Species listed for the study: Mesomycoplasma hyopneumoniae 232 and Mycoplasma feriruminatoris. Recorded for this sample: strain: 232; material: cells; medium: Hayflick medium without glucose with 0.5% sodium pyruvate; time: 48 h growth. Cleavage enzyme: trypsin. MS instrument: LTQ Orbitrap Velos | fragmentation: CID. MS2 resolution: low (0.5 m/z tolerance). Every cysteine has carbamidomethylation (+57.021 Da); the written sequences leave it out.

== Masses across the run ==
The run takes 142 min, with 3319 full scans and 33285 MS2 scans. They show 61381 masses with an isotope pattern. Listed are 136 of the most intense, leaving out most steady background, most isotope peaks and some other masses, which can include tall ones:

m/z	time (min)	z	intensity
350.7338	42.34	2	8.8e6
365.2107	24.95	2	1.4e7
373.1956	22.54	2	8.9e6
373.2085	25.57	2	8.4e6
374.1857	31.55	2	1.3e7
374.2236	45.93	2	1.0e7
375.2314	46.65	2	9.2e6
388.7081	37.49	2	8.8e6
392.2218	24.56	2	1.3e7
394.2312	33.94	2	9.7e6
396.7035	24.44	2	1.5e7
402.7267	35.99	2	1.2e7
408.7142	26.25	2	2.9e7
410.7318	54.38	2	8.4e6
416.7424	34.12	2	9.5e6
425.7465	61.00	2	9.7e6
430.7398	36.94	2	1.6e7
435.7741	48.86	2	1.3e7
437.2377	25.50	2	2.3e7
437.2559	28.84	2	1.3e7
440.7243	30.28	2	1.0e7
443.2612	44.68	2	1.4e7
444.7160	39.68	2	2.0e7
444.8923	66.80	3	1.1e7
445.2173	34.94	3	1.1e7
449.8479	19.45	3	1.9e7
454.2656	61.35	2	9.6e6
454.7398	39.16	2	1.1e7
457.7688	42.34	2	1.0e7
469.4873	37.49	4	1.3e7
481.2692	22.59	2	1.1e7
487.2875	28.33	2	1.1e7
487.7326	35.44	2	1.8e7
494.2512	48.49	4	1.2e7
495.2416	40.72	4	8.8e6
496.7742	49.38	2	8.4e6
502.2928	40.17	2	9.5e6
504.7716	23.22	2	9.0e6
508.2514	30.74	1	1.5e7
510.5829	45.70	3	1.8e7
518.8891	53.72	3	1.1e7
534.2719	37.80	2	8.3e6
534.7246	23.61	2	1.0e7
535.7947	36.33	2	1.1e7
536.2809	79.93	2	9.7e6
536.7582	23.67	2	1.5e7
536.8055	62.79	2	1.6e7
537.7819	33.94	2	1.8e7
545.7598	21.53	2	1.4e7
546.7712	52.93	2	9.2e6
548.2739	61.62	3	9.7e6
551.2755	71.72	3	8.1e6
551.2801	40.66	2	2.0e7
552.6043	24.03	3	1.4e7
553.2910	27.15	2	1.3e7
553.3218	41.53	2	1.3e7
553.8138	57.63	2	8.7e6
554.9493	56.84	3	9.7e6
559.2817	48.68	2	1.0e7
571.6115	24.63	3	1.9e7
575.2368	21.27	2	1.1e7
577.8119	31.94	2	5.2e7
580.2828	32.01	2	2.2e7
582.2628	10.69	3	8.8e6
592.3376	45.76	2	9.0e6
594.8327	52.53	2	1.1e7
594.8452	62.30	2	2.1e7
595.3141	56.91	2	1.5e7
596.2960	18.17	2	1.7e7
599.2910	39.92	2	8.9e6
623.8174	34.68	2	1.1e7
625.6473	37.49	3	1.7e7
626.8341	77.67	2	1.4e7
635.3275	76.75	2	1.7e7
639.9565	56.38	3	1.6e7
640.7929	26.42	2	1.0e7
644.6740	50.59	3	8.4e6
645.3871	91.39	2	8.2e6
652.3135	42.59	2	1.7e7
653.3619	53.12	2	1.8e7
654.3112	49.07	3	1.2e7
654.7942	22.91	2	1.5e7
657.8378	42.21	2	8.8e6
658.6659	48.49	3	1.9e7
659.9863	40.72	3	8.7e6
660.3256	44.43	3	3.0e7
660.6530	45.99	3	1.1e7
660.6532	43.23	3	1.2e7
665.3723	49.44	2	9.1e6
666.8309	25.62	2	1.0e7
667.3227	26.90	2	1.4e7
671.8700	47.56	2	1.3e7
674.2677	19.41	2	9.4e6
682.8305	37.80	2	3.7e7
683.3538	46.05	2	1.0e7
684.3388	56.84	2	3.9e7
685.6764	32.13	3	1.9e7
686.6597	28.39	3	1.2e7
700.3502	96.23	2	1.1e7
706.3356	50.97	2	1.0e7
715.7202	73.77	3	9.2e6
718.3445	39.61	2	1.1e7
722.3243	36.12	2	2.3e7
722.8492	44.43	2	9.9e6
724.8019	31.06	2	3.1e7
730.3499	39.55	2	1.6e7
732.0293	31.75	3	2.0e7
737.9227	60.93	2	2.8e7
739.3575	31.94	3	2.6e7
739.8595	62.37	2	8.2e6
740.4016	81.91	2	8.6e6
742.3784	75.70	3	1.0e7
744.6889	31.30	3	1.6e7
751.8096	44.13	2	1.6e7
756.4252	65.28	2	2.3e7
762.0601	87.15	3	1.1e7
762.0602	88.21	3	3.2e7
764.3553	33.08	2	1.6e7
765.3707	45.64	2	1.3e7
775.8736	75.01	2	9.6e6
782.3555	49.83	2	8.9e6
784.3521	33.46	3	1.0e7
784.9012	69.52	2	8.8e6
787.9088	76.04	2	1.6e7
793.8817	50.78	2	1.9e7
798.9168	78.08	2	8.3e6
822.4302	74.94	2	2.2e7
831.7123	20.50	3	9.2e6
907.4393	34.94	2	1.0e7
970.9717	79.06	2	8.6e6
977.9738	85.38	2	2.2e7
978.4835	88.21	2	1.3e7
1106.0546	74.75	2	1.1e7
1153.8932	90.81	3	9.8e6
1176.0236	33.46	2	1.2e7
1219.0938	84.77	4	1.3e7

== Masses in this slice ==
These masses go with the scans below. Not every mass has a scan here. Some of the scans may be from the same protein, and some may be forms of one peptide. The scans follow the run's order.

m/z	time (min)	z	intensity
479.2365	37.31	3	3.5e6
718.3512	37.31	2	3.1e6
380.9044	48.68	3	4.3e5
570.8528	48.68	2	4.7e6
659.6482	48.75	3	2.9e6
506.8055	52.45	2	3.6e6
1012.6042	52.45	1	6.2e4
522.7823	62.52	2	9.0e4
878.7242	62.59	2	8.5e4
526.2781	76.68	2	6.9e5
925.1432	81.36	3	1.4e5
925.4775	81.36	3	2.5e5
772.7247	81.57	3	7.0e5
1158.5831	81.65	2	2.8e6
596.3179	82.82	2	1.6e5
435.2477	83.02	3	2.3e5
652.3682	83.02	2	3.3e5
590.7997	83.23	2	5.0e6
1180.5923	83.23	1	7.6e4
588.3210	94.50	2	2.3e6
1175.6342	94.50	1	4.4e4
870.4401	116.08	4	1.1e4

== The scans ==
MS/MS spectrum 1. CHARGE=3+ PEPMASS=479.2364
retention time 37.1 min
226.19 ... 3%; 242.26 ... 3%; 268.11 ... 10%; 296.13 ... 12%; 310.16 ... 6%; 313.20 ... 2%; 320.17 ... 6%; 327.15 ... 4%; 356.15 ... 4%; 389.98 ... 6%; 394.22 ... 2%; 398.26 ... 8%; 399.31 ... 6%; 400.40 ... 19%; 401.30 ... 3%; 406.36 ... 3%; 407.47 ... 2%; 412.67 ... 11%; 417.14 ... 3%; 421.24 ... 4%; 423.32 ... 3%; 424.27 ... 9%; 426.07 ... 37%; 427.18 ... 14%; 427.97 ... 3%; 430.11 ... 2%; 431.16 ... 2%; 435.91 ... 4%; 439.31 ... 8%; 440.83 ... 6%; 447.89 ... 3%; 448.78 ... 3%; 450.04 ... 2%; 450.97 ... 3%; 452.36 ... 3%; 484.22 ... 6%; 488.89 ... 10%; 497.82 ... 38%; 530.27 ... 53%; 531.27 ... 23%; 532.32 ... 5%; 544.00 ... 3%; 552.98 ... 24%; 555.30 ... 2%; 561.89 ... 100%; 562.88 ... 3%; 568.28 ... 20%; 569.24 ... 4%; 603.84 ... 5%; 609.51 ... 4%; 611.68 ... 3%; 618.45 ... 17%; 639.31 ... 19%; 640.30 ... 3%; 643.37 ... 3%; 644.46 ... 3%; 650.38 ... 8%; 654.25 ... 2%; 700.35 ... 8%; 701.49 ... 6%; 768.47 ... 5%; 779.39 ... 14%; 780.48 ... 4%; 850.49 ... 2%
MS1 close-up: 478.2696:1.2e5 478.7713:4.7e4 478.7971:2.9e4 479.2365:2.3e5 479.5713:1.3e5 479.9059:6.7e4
Possible peptides:
  EAIKPEEAEEYK, secure, 99%
From: Large ribosomal subunit protein bL12 (rplL, Q5ZZS0, Mesomycoplasma hyopneumoniae)
Assigned peaks: [(296.13, "b3-18"), (310.16, "y2"), (412.67, "y10^3+"), (421.24, "y3-18"), (424.27, "b4-18"), (426.07, "b8-18^2+"), (439.31, "y3"), (488.89, "y8-18^2+"), (497.82, "y8^2+"), (552.98, "y9-18^2+"), (561.89, "y9^2+"), (568.28, "y4"), (569.24, "y4 13C"), (618.45, "y10^2+"), (639.31, "y5"), (640.30, "y5 13C"), (768.47, "y6"), (779.39, "b7-18"), (780.48, "b7-18 13C")]

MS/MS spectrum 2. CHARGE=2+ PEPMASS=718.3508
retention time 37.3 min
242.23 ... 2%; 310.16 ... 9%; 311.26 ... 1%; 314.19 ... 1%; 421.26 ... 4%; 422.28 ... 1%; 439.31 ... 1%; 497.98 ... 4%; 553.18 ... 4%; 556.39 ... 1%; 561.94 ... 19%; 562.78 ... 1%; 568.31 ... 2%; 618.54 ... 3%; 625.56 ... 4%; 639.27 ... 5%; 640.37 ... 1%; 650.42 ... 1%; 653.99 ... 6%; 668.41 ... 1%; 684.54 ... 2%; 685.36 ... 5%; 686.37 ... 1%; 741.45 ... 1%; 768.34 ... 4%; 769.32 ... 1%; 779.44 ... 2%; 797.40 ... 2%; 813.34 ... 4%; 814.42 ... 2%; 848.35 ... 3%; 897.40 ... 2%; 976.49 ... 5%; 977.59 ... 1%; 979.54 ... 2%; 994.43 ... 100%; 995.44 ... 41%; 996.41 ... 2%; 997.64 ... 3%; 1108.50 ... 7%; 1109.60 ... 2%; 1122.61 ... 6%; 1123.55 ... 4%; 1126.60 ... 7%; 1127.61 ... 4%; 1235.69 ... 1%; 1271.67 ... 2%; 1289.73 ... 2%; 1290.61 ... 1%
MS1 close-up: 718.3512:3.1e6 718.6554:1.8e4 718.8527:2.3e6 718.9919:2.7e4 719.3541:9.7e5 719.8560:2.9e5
The same neutral mass as scan 1, at another charge and at about the same time. The peaks in common include scan 1's y2, y4, y5, y6, y8^2+, y9^2+ and y10^2+.
Possible peptides:
  EAIKPEEAEEYK, secure, 99%
From: Large ribosomal subunit protein bL12 (rplL, Q5ZZS0, Mesomycoplasma hyopneumoniae)
Assigned peaks: [(310.16, "y2"), (421.26, "y3-18"), (497.98, "y8^2+"), (561.94, "y9^2+"), (568.31, "y4"), (618.54, "y10^2+"), (639.27, "y5"), (653.99, "y11^2+"), (668.41, "b6"), (768.34, "y6"), (769.32, "y6 13C"), (779.44, "b7-18"), (797.40, "b7"), (897.40, "y7"), (976.49, "y8-18"), (977.59, "y8-18 13C"), (994.43, "y8"), (995.44, "y8 13C"), (997.64, "b9"), (1108.50, "b10-18"), (1122.61, "y9"), (1123.55, "y9 13C"), (1126.60, "b10"), (1127.61, "b10 13C")]

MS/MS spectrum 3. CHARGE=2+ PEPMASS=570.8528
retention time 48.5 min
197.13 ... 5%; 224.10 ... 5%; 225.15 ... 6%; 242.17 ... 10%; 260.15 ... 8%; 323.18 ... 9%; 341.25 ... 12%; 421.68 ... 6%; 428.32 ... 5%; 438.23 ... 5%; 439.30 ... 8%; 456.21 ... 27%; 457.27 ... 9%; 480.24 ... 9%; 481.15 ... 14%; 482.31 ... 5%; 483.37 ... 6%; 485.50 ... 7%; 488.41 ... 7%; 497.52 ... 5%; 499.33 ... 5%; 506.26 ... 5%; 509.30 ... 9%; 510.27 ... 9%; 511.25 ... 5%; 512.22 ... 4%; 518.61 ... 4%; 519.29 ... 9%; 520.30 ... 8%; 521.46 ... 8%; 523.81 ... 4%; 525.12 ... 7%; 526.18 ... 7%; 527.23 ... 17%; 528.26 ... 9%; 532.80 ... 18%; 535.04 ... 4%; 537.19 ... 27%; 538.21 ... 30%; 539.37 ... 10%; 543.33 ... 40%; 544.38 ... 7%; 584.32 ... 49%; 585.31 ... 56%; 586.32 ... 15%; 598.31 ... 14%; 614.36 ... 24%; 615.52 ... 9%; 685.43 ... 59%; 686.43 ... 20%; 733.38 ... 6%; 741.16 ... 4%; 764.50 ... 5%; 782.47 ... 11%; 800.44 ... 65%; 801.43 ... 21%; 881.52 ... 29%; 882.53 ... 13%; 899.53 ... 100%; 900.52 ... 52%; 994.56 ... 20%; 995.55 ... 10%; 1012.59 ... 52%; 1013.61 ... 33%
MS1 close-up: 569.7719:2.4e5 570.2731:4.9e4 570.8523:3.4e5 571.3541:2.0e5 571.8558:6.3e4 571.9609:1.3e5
Possible peptides:
  KLVDAAPSVLK, secure, 99%
From: Large ribosomal subunit protein bL12 (rplL, Q5ZZS0, Mesomycoplasma hyopneumoniae)
Assigned peaks: [(224.10, "b2-18"), (225.15, "b2-17"), (242.17, "b2"), (260.15, "y2"), (323.18, "b3-18"), (341.25, "b3"), (438.23, "b4-18"), (439.30, "b4-17"), (456.21, "b4"), (457.27, "b4 13C"), (499.33, "a5"), (509.30, "b5-18"), (527.23, "b5"), (543.33, "y5"), (544.38, "y5 13C"), (598.31, "b6"), (614.36, "y6"), (615.52, "y6 13C"), (685.43, "y7"), (686.43, "y7 13C"), (764.50, "b8-18"), (782.47, "b8"), (800.44, "y8"), (801.43, "y8 13C"), (881.52, "b9"), (882.53, "b9 13C"), (899.53, "y9"), (900.52, "y9 13C"), (994.56, "b10"), (1012.59, "y10"), (1013.61, "y10 13C")]

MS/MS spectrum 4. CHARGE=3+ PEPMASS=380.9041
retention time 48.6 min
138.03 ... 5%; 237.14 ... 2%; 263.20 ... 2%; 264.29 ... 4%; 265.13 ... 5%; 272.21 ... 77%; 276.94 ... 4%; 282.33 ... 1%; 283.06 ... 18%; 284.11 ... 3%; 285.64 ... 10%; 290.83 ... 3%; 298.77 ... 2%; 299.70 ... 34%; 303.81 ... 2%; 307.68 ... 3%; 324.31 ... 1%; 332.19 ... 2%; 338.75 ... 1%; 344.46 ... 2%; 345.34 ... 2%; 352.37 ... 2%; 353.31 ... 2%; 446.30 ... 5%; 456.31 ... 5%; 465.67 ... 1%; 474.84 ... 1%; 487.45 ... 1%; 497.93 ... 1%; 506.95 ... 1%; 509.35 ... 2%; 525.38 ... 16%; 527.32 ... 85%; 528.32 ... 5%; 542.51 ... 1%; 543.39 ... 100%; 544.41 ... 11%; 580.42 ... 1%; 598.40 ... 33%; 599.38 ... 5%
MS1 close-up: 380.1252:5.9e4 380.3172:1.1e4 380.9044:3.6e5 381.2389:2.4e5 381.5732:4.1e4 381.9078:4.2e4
Same neutral mass as scan 3, in a different charge state and at about the same time. Recurring here: scan 3's b4, b5, b6 and y5.
Possible peptides:
  KLVDAAPSVLK, secure, 99%
From: Large ribosomal subunit protein bL12 (rplL, Q5ZZS0, Mesomycoplasma hyopneumoniae)
Assigned peaks: [(263.20, "y5-18^2+"), (264.29, "b5^2+"), (272.21, "y5^2+"), (290.83, "b6-18^2+"), (299.70, "b6^2+"), (307.68, "y6^2+"), (446.30, "y4"), (456.31, "b4"), (525.38, "y5-18"), (527.32, "b5"), (528.32, "b5 13C"), (543.39, "y5"), (544.41, "y5 13C"), (598.40, "b6"), (599.38, "b6 13C")]

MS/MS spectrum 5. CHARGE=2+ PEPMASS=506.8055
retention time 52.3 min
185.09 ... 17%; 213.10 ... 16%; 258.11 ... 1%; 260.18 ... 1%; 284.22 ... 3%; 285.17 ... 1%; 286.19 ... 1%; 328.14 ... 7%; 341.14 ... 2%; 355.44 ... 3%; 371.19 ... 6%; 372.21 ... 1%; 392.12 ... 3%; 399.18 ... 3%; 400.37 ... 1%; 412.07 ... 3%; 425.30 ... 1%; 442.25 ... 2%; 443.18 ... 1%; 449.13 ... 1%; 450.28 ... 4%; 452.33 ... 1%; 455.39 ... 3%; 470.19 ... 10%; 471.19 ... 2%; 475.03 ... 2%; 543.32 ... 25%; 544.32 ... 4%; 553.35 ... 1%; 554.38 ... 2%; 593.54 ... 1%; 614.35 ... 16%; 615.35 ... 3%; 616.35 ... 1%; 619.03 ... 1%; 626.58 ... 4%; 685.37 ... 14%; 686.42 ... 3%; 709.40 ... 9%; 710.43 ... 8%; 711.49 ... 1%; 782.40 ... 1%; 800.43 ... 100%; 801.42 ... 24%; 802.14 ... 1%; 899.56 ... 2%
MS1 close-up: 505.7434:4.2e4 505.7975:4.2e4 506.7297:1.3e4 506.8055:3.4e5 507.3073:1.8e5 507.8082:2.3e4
Relative to scan 4, this peptide measures about 128.09 Da lighter. The peaks in common include scan 4's y5. Shifted by that mass: scan 4's b4 to 328.14 (b3 here), b5 to 399.18 (b4 here), b6 to 470.19 (b5 here).
Possible peptides:
  LVDAAPSVLK, secure, 99%
From: Large ribosomal subunit protein bL12 (rplL, Q5ZZS0, Mesomycoplasma hyopneumoniae)
Assigned peaks: [(185.09, "a2"), (213.10, "b2"), (260.18, "y2"), (328.14, "b3"), (371.19, "a4"), (399.18, "b4"), (442.25, "a5"), (450.28, "y9^2+"), (470.19, "b5"), (471.19, "b5 13C"), (543.32, "y5"), (544.32, "y5 13C"), (614.35, "y6"), (615.35, "y6 13C"), (685.37, "y7"), (686.42, "y7 13C"), (800.43, "y8"), (801.42, "y8 13C"), (899.56, "y9")]

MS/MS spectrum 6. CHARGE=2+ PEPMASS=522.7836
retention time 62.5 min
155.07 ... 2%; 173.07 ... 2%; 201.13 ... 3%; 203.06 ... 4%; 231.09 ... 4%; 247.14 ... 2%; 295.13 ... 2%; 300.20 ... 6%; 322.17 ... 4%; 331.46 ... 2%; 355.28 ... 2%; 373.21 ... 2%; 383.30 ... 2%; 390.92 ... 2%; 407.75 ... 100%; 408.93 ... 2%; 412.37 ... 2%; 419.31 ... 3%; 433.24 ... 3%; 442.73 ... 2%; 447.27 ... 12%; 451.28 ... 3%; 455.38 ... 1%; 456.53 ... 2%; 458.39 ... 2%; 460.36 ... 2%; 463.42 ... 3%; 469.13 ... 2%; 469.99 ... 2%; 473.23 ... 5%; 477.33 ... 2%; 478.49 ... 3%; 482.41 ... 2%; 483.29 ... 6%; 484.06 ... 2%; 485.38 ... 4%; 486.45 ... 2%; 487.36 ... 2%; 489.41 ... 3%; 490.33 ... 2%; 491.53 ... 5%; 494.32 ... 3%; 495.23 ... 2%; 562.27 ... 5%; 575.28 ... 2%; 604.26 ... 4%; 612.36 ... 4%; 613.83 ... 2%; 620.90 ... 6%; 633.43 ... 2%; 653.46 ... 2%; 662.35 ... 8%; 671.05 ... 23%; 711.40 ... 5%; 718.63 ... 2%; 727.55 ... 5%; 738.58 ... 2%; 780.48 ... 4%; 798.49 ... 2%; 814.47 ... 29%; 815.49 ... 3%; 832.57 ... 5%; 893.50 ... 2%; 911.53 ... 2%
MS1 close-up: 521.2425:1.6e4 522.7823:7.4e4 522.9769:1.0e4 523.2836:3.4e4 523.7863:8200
Possible peptides:
  LVAAGAEVSID, secure, 99%
From: Large ribosomal subunit protein bL12 (rplL, Q5ZZS0, Mesomycoplasma hyopneumoniae)
Assigned peaks: [(247.14, "y2"), (407.75, "y9-18^2+"), (433.24, "y4"), (483.29, "b6"), (562.27, "y5"), (612.36, "b7"), (711.40, "b8"), (780.48, "b9-18"), (798.49, "b9"), (814.47, "y9-18"), (815.49, "y9-18 13C"), (911.53, "b10")]

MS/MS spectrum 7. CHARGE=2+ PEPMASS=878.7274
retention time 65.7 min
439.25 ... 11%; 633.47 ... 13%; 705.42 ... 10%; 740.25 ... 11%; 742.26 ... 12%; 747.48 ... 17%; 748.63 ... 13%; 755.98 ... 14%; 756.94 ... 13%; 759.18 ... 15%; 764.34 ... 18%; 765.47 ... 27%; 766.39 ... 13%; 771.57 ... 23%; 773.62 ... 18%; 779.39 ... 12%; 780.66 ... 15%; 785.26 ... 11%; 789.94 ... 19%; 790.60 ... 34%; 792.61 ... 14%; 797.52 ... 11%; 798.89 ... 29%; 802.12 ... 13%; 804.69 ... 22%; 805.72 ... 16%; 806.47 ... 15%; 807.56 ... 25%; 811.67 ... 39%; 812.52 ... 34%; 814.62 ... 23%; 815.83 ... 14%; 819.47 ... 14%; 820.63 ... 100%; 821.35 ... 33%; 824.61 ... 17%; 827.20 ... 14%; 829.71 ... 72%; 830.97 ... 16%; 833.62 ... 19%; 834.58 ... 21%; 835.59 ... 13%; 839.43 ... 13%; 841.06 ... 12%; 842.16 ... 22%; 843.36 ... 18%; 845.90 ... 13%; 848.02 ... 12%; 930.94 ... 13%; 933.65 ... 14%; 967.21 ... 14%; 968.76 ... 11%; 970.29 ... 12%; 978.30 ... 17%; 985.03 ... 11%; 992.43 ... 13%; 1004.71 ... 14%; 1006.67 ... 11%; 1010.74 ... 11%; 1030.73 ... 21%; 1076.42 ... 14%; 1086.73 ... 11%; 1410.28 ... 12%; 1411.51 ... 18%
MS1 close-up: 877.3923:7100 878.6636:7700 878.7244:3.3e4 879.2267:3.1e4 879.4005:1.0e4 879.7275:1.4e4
Possible peptides: no peptide assigned

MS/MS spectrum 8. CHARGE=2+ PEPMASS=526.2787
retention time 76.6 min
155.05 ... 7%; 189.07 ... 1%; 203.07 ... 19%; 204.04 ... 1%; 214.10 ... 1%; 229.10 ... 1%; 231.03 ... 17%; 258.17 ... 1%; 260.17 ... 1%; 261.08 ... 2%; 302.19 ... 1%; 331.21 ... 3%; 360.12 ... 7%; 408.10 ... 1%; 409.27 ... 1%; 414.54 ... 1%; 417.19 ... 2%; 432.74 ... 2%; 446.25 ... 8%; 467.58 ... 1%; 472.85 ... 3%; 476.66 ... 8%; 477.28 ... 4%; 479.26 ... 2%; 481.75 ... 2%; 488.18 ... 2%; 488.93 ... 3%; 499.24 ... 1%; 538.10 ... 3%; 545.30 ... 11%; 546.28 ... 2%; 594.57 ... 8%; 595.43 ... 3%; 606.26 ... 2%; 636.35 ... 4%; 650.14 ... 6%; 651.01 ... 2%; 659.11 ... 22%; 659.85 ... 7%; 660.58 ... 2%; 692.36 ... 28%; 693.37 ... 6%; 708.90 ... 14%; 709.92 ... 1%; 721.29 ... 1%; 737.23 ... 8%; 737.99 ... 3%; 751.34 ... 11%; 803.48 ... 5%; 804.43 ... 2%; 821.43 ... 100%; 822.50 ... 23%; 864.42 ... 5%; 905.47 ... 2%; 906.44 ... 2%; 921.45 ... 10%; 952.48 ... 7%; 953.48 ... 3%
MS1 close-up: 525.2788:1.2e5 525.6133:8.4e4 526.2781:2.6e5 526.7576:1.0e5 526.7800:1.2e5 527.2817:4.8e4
Possible peptides:
  VMEFVDALK, secure, 99%
From: Large ribosomal subunit protein bL12 (rplL, Q5ZZS0, Mesomycoplasma hyopneumoniae)
Assigned peaks: [(203.07, "a2"), (231.03, "b2"), (260.17, "y2"), (331.21, "y3"), (360.12, "b3"), (446.25, "y4"), (476.66, "y8^2+"), (545.30, "y5"), (546.28, "y5 13C"), (606.26, "b5"), (692.36, "y6"), (721.29, "b6"), (803.48, "y7-18"), (821.43, "y7"), (822.50, "y7 13C"), (905.47, "b8"), (952.48, "y8"), (953.48, "y8 13C")]

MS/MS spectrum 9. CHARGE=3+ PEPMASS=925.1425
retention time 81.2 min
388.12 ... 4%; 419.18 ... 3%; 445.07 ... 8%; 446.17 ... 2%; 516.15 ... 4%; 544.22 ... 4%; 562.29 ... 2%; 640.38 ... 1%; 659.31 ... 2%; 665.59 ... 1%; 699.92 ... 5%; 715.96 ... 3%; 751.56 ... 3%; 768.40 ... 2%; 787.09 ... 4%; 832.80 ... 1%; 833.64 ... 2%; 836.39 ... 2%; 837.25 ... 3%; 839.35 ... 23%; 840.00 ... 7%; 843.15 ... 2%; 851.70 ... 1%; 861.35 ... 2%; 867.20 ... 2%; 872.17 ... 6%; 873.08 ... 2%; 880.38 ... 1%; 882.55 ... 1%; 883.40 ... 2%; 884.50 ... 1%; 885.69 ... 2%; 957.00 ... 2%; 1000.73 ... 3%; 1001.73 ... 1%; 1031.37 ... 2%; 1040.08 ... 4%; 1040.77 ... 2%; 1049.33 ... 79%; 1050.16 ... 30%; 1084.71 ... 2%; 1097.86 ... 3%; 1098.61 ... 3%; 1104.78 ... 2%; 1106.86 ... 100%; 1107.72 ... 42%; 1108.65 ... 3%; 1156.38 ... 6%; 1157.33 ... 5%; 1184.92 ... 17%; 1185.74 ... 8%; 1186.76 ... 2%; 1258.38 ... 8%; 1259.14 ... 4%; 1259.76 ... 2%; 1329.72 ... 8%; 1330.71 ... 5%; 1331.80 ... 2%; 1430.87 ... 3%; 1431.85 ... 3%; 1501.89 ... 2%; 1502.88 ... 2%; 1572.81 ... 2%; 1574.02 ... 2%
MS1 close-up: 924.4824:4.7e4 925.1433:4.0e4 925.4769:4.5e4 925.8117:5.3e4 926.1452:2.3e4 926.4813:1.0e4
Possible peptides:
  EEFGVDPSAVAVAATPVATEEVKTEVK, secure, 99%
From: Large ribosomal subunit protein bL12 (rplL, Q5ZZS0, Mesomycoplasma hyopneumoniae)
Assigned peaks: [(388.12, "b3-18"), (445.07, "b4-18"), (446.17, "b4-18 13C"), (544.22, "b5-18"), (562.29, "b5"), (699.92, "y21^3+"), (715.96, "y13^2+"), (751.56, "y14^2+"), (787.09, "y15^2+"), (839.35, "y25^3+"), (872.17, "y17^2+"), (1000.73, "y20^2+"), (1040.08, "y21-18^2+"), (1049.33, "y21^2+"), (1106.86, "y22^2+"), (1156.38, "y23^2+"), (1184.92, "y24^2+"), (1258.38, "y25^2+"), (1329.72, "y12"), (1330.71, "y12 13C"), (1430.87, "y13"), (1431.85, "y13 13C"), (1501.89, "y14"), (1502.88, "y14 13C"), (1572.81, "y15")]

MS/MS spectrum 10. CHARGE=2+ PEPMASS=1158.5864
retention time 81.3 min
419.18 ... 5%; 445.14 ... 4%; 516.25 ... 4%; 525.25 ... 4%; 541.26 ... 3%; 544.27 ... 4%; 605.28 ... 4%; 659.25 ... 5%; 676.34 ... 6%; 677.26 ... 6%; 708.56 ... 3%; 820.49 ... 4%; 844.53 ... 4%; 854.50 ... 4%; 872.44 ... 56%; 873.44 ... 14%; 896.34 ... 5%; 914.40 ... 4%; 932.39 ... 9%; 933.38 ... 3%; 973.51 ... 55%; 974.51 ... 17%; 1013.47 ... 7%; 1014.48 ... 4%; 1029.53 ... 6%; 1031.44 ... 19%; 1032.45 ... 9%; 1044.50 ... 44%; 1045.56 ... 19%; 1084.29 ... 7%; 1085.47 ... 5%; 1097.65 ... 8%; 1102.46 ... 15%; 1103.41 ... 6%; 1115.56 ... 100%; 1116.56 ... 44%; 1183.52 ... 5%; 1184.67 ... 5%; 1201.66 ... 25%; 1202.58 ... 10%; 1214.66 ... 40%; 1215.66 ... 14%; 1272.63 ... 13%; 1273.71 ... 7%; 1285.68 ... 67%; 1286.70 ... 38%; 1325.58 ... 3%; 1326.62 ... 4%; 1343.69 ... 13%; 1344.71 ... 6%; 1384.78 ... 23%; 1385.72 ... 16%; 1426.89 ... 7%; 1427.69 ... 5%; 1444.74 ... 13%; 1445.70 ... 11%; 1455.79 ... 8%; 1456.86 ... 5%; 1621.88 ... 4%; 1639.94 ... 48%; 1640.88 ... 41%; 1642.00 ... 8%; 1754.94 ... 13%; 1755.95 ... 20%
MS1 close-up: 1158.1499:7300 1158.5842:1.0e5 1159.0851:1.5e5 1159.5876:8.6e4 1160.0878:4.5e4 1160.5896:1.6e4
Relative to scan 9, this peptide measures about 457.25 Da lighter. Moved by the same mass, divided by the ion's charge: that scan's y12 to 872.44 (y8 here), y13 to 973.51 (y9 here), y14 to 1044.50 (y10 here), y15 to 1115.56 (y11 here), y21^2+ to 820.49 (y17^2+ here).
Possible peptides:
  EEFGVDPSAVAVAATPVATEEVK, secure, 99%
From: Large ribosomal subunit protein bL12 (rplL, Q5ZZS0, Mesomycoplasma hyopneumoniae)
Assigned peaks: [(445.14, "b4-18"), (544.27, "b5-18"), (605.28, "y5"), (659.25, "b6-18"), (676.34, "y6"), (677.26, "b6"), (820.49, "y17^2+"), (854.50, "y8-18"), (872.44, "y8"), (873.44, "y8 13C"), (914.40, "b9-18"), (932.39, "b9"), (933.38, "b9 13C"), (973.51, "y9"), (974.51, "y9 13C"), (1013.47, "b10-18"), (1029.53, "y21^2+"), (1031.44, "b10"), (1032.45, "b10 13C"), (1044.50, "y10"), (1045.56, "y10 13C"), (1097.65, "y11-18"), (1102.46, "b11"), (1103.41, "b11 13C"), (1115.56, "y11"), (1116.56, "y11 13C"), (1183.52, "b12-18"), (1184.67, "b12-18 13C"), (1201.66, "b12"), (1202.58, "b12 13C"), (1214.66, "y12"), (1215.66, "y12 13C"), (1272.63, "b13"), (1273.71, "b13 13C"), (1285.68, "y13"), (1286.70, "y13 13C"), (1325.58, "b14-18"), (1326.62, "b14-17"), (1343.69, "b14"), (1344.71, "b14 13C"), (1384.78, "y14"), (1385.72, "y14 13C"), (1444.74, "b15"), (1445.70, "b15 13C"), (1455.79, "y15"), (1456.86, "y15 13C"), (1621.88, "y17-18"), (1639.94, "y17"), (1754.94, "y18")]

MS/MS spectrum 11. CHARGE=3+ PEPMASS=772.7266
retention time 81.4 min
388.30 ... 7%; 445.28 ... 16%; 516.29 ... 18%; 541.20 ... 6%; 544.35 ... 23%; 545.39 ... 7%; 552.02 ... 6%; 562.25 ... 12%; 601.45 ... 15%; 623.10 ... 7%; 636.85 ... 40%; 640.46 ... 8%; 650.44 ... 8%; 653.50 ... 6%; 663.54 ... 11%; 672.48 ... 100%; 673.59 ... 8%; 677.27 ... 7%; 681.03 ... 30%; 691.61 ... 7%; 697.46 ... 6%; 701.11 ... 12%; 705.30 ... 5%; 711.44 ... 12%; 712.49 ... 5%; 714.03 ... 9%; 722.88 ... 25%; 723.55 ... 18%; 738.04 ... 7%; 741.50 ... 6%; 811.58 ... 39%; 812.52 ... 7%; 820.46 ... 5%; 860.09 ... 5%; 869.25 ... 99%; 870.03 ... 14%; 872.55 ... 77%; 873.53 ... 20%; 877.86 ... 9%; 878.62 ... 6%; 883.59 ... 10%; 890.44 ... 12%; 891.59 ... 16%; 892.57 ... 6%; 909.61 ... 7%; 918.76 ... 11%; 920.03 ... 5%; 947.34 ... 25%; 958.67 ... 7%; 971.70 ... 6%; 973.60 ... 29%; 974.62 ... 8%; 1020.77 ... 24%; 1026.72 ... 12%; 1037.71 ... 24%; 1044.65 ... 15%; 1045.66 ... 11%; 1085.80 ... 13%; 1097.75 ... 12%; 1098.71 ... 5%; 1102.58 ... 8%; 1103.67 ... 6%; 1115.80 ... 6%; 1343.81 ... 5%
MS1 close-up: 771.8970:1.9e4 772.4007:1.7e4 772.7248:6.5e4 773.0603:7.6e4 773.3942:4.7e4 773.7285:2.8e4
The same neutral mass as scan 10, in a different charge state and at about the same time. Recurring here: that scan's b6, b11, b14, y8, y9, y10, y11 and y17^2+.
Possible peptides:
  EEFGVDPSAVAVAATPVATEEVK, probable, 90%
From: Large ribosomal subunit protein bL12 (rplL, Q5ZZS0, Mesomycoplasma hyopneumoniae)
Assigned peaks: [(445.28, "b4-18"), (544.35, "b5-18"), (545.39, "b5-18 13C"), (552.02, "b11^2+"), (562.25, "b5"), (601.45, "b12^2+"), (636.85, "b13^2+"), (663.54, "b14-18^2+"), (672.48, "b14^2+"), (677.27, "b6"), (714.03, "b15-18^2+"), (722.88, "b15^2+"), (820.46, "y17^2+"), (869.25, "y18-18^2+"), (872.55, "y8"), (873.53, "y8 13C"), (877.86, "y18^2+"), (918.76, "y19-18^2+"), (971.70, "b20^2+"), (973.60, "y9"), (974.62, "y9 13C"), (1020.77, "y21-18^2+"), (1044.65, "y10"), (1045.66, "y10 13C"), (1102.58, "b11"), (1103.67, "b11 13C"), (1115.80, "y11"), (1343.81, "b14")]

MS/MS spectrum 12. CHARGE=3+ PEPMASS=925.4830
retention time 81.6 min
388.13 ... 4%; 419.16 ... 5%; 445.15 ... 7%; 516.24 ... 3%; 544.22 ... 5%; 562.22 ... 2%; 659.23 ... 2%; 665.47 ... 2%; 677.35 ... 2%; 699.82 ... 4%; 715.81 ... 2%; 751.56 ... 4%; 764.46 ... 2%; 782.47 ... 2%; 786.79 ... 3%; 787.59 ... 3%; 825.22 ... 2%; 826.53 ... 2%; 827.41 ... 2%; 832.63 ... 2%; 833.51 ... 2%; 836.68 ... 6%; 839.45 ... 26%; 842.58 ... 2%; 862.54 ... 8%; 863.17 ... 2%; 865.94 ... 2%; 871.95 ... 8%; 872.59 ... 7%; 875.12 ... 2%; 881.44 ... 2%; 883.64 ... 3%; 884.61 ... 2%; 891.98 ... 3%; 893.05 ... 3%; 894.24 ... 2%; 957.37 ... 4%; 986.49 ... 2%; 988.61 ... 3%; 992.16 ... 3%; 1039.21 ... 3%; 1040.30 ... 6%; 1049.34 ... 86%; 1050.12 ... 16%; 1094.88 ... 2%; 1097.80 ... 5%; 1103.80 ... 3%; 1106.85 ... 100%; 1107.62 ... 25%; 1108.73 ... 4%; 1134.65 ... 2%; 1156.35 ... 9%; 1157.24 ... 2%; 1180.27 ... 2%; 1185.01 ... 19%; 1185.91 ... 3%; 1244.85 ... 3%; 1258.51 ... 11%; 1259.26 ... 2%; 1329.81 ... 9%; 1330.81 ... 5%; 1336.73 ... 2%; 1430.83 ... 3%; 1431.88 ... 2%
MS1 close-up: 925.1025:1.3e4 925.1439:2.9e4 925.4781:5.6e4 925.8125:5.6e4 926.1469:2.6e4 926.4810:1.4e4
Possible peptides:
  EEFGVDPSAVAVAATPVATEEVKTEVK with an M+1 precursor, secure, 99%
From: Large ribosomal subunit protein bL12 (rplL, Q5ZZS0, Mesomycoplasma hyopneumoniae)
Assigned peaks: [(445.15, "b4-18"), (544.22, "b5-18"), (562.22, "b5"), (659.23, "b6-18"), (677.35, "b6"), (751.56, "y14^2+"), (832.63, "y7"), (836.68, "y16^2+"), (839.45, "y25^3+"), (871.95, "y17^2+"), (1049.34, "y21^2+"), (1106.85, "y22^2+"), (1156.35, "y23^2+"), (1185.01, "y24^2+"), (1258.51, "y25^2+"), (1329.81, "y12"), (1330.81, "y12 13C"), (1430.83, "y13"), (1431.88, "y13 13C")]

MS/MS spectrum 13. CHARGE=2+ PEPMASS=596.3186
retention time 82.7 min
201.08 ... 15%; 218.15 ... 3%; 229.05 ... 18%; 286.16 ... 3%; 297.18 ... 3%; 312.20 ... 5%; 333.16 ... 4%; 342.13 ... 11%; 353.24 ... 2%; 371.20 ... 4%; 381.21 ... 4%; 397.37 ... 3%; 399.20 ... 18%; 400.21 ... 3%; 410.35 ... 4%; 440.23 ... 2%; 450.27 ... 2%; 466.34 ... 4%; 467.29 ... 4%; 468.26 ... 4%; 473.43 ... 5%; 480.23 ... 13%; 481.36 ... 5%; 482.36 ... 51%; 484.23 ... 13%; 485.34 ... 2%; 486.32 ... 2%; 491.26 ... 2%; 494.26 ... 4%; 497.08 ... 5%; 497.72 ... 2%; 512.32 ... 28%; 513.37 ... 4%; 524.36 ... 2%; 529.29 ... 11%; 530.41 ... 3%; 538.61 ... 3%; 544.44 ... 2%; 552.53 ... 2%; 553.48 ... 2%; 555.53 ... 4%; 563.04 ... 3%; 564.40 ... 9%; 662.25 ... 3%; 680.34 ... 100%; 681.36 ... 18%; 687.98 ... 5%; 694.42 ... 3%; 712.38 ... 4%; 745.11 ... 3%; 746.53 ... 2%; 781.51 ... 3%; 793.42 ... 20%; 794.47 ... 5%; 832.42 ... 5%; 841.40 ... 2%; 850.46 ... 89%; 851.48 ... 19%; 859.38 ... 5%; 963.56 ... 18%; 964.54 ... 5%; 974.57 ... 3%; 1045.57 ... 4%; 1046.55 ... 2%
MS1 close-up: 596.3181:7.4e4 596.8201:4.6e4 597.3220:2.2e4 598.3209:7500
Possible peptides:
  DLLGLSLM[Oxidation]DAK, secure, 99%
From: Large ribosomal subunit protein bL12 (rplL, Q5ZZS0, Mesomycoplasma hyopneumoniae)
Assigned peaks: [(201.08, "a2 or y2-17"), (218.15, "y2"), (229.05, "b2"), (297.18, "y5^2+"), (333.16, "y3"), (342.13, "b3"), (371.20, "a4"), (381.21, "b4-18"), (397.37, "y7^2+"), (399.20, "b4"), (400.21, "b4 13C"), (480.23, "y4"), (481.36, "y4 13C"), (482.36, "y9^2+"), (484.23, "a5"), (494.26, "b5-18"), (512.32, "b5"), (513.37, "b5 13C"), (662.25, "y6-18"), (680.34, "y6"), (681.36, "y6 13C"), (694.42, "b7-18"), (712.38, "b7"), (793.42, "y7"), (794.47, "y7 13C"), (832.42, "y8-18"), (841.40, "b8-18"), (850.46, "y8"), (851.48, "y8 13C"), (859.38, "b8"), (963.56, "y9"), (964.54, "y9 13C"), (974.57, "b9"), (1045.57, "b10"), (1046.55, "b10 13C")]

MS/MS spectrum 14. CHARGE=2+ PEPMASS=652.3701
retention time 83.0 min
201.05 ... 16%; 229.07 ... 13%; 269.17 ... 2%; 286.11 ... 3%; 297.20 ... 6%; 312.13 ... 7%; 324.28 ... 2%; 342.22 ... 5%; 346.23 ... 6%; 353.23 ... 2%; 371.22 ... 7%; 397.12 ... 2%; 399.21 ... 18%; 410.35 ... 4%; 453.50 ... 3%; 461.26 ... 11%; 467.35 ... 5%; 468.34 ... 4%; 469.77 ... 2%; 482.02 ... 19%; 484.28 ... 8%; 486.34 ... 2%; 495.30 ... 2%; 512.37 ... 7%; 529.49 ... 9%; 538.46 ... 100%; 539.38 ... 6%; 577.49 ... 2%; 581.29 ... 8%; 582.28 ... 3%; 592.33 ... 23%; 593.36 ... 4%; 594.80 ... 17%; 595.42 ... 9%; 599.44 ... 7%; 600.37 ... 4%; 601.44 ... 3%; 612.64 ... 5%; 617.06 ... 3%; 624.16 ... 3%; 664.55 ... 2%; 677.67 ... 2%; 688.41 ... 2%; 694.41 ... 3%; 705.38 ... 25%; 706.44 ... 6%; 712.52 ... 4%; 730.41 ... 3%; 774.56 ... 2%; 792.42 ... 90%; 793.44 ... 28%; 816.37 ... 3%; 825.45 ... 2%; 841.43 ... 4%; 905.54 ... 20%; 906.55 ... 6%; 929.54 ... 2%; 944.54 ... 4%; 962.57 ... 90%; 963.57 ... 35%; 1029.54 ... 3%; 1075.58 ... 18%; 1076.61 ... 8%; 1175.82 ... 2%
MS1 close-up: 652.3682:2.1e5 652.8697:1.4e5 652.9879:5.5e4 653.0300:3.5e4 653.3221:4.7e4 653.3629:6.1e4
Relative to scan 13, the neutral mass is about 112.10 Da heavier. Recurring here: that scan's b2, b3, b4, b5 and b7. Shifted by that mass, divided by the ion's charge: that scan's y4 to 592.33 (y5 here), y5^2+ to 353.23 (y6^2+ here), y6 to 792.42 (y7 here), y7 to 905.54 (y8 here), y8 to 962.57 (y9 here).
Possible peptides:
  DLLGLSLMDAKK, secure, 99%
From: Large ribosomal subunit protein bL12 (rplL, Q5ZZS0, Mesomycoplasma hyopneumoniae)
Assigned peaks: [(201.05, "a2"), (229.07, "b2"), (324.28, "b3-18"), (342.22, "b3"), (346.23, "y3"), (353.23, "y6^2+"), (371.22, "a4"), (399.21, "b4"), (461.26, "y4"), (482.02, "y9^2+"), (484.28, "a5"), (512.37, "b5"), (529.49, "y10-18^2+"), (538.46, "y10^2+"), (581.29, "b6-18"), (582.28, "b6-18 13C"), (592.33, "y5"), (593.36, "y5 13C"), (594.80, "y11^2+"), (599.44, "b6"), (600.37, "b6 13C"), (688.41, "y6-17"), (694.41, "b7-18"), (705.38, "y6"), (706.44, "y6 13C"), (712.52, "b7"), (792.42, "y7"), (793.44, "y7 13C"), (825.45, "b8-18"), (905.54, "y8"), (906.55, "y8 13C"), (944.54, "y9-18"), (962.57, "y9"), (963.57, "y9 13C"), (1029.54, "b10"), (1075.58, "y10"), (1076.61, "y10 13C")]

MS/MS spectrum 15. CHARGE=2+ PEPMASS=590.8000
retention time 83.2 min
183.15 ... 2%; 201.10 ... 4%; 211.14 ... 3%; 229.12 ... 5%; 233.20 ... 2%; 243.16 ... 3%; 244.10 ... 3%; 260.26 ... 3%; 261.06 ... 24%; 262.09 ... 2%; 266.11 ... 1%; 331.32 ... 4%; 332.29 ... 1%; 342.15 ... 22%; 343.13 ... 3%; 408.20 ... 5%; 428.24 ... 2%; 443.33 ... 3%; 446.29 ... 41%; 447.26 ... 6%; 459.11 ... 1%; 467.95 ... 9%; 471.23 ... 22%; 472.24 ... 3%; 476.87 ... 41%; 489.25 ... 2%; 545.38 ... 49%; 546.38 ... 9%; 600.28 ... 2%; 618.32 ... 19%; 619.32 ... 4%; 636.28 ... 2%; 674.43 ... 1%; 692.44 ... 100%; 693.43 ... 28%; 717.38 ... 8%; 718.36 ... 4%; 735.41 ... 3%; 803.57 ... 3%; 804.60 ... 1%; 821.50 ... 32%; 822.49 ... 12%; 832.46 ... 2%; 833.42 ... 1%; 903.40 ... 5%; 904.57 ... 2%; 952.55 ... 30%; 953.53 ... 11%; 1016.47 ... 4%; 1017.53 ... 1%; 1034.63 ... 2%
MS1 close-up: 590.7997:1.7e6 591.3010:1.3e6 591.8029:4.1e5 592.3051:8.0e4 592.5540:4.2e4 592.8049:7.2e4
Against scan 8, the neutral mass is about 129.04 Da heavier. The peaks in common include that scan's y2, y3, y4, y5, y6, y7, y8 and y8^2+. Shifted by that mass: that scan's b3 to 489.25 (b4 here), b5 to 735.41 (b6 here).
Possible peptides:
  EVMEFVDALK, secure, 99%
From: Large ribosomal subunit protein bL12 (rplL, Q5ZZS0, Mesomycoplasma hyopneumoniae)
Assigned peaks: [(201.10, "a2"), (211.14, "b2-18"), (229.12, "b2"), (243.16, "y2-17"), (260.26, "y2"), (331.32, "y3"), (342.15, "b3-18"), (446.29, "y4"), (447.26, "y4 13C"), (467.95, "y8-18^2+"), (471.23, "b4-18"), (476.87, "y8^2+"), (489.25, "b4"), (545.38, "y5"), (546.38, "y5 13C"), (618.32, "b5-18"), (636.28, "b5"), (674.43, "y6-18"), (692.44, "y6"), (693.43, "y6 13C"), (717.38, "b6-18"), (735.41, "b6"), (803.57, "y7-18"), (804.60, "y7-18 13C"), (821.50, "y7"), (822.49, "y7 13C"), (832.46, "b7-18"), (903.40, "b8-18"), (904.57, "b8-18 13C"), (952.55, "y8"), (953.53, "y8 13C"), (1016.47, "b9-18")]

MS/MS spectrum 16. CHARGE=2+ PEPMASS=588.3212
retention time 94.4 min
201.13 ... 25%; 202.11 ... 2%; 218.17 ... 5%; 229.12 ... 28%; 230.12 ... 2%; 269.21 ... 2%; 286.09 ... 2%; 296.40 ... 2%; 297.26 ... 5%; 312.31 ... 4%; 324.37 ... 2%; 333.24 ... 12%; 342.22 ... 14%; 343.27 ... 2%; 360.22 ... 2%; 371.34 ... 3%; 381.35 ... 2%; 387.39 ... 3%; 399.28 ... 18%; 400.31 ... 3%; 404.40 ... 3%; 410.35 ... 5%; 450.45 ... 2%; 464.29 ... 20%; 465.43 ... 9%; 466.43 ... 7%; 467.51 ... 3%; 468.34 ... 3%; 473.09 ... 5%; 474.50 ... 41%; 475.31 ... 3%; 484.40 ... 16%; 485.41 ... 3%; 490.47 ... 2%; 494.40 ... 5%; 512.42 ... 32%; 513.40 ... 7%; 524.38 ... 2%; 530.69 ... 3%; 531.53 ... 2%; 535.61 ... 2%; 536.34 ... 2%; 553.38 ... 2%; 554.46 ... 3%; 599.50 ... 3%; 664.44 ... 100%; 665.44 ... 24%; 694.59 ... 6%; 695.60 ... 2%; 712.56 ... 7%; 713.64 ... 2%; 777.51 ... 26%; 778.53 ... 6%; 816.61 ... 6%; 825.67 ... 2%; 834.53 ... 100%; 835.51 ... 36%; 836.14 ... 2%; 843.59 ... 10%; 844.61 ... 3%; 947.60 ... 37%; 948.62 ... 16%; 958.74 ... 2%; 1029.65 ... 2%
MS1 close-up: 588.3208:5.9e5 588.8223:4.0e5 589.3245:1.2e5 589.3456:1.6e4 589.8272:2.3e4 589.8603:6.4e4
Against scan 13, the neutral mass is about 15.99 Da lighter. Shared peaks include scan 13's b2, b3, b4, b5, b7, y2 and y3. Moved by the same mass: scan 13's b8 to 843.59, b10 to 1029.65, y4 to 464.29, y6 to 664.44, y7 to 777.51.
Possible peptides:
  DLLGLSLMDAK, secure, 99%
From: Large ribosomal subunit protein bL12 (rplL, Q5ZZS0, Mesomycoplasma hyopneumoniae)
Assigned peaks: [(201.13, "a2 or y2-17"), (218.17, "y2"), (229.12, "b2"), (333.24, "y3"), (342.22, "b3"), (371.34, "a4"), (381.35, "b4-18"), (399.28, "b4"), (400.31, "b4 13C"), (464.29, "y4"), (474.50, "y9^2+"), (484.40, "a5"), (494.40, "b5-18"), (512.42, "b5"), (513.40, "b5 13C"), (599.50, "b6"), (664.44, "y6"), (665.44, "y6 13C"), (694.59, "b7-18"), (695.60, "b7-18 13C"), (712.56, "b7"), (713.64, "b7 13C"), (777.51, "y7"), (778.53, "y7 13C"), (834.53, "y8"), (835.51, "y8 13C"), (843.59, "b8"), (844.61, "b8 13C"), (947.60, "y9"), (948.62, "y9 13C"), (1029.65, "b10")]

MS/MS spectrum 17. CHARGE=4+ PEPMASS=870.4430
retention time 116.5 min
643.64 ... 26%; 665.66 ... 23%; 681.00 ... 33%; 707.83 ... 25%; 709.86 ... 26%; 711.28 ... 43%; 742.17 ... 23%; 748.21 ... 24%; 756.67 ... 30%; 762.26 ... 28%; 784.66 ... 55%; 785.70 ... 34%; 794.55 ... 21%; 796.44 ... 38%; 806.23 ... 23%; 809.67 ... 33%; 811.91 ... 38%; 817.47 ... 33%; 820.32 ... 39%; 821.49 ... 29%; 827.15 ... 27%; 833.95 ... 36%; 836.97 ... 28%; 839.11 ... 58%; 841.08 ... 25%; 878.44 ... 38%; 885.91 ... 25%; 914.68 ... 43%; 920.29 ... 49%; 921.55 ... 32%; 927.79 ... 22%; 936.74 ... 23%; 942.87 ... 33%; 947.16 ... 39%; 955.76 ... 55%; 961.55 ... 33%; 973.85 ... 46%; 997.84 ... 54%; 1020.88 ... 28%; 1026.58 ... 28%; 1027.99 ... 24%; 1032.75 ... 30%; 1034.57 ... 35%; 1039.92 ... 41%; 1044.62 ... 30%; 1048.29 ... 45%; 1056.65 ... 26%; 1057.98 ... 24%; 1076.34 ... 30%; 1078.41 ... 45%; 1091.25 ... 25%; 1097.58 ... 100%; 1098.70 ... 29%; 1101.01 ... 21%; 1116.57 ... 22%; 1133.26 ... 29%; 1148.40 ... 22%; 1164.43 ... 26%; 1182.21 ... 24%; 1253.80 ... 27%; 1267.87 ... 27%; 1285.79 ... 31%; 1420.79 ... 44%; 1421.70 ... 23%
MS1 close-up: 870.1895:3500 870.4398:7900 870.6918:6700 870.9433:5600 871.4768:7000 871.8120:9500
Possible peptides:
  EVMEFVDALKEEFGVDPSAVAVAATPVATEEVK with an M+1 precursor, probable, 90%
From: Large ribosomal subunit protein bL12 (rplL, Q5ZZS0, Mesomycoplasma hyopneumoniae)
Assigned peaks: [(643.64, "y13^2+"), (711.28, "b12^2+"), (784.66, "b13^2+"), (878.44, "y18^2+"), (920.29, "b16^2+"), (921.55, "b8"), (927.79, "y19^2+"), (973.85, "y9"), (1026.58, "y10-18"), (1034.57, "b9"), (1044.62, "y10"), (1182.21, "b22^2+"), (1267.87, "y13-18"), (1285.79, "y13"), (1420.79, "b12"), (1421.70, "b12 13C")]

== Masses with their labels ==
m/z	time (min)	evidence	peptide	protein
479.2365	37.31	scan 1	EAIKPEEAEEYK	rplL
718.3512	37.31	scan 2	EAIKPEEAEEYK	rplL
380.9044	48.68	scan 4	KLVDAAPSVLK	rplL
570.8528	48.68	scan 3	KLVDAAPSVLK	rplL
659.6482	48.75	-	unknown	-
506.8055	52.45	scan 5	LVDAAPSVLK	rplL
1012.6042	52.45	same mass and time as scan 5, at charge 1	LVDAAPSVLK	rplL
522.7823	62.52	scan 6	LVAAGAEVSID	rplL
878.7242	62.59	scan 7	unknown	-
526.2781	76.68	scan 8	VMEFVDALK	rplL
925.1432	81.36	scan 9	EEFGVDPSAVAVAATPVATEEVKTEVK	rplL
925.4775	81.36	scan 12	EEFGVDPSAVAVAATPVATEEVKTEVK with an M+1 precursor	rplL
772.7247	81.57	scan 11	EEFGVDPSAVAVAATPVATEEVK	rplL
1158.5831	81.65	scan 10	EEFGVDPSAVAVAATPVATEEVK	rplL
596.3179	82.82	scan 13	DLLGLSLM[Oxidation]DAK	rplL
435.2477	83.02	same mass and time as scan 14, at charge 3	DLLGLSLMDAKK	rplL
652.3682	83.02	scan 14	DLLGLSLMDAKK	rplL
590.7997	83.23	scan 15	EVMEFVDALK	rplL
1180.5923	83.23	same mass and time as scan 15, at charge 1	EVMEFVDALK	rplL
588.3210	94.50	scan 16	DLLGLSLMDAK	rplL
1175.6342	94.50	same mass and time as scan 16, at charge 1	DLLGLSLMDAK	rplL
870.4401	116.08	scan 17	EVMEFVDALKEEFGVDPSAVAVAATPVATEEVK with an M+1 precursor	rplL

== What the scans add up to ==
- Scans 1, 2, 3, 4, 5, 6, 8, 9, 10, 11, 12, 13, 14, 15, 16 and 17: 11 peptides of Large ribosomal subunit protein bL12 (rplL, Q5ZZS0, Mesomycoplasma hyopneumoniae). These scans cover residues 20-56, 75-108 and 111-121 of its 121 residues.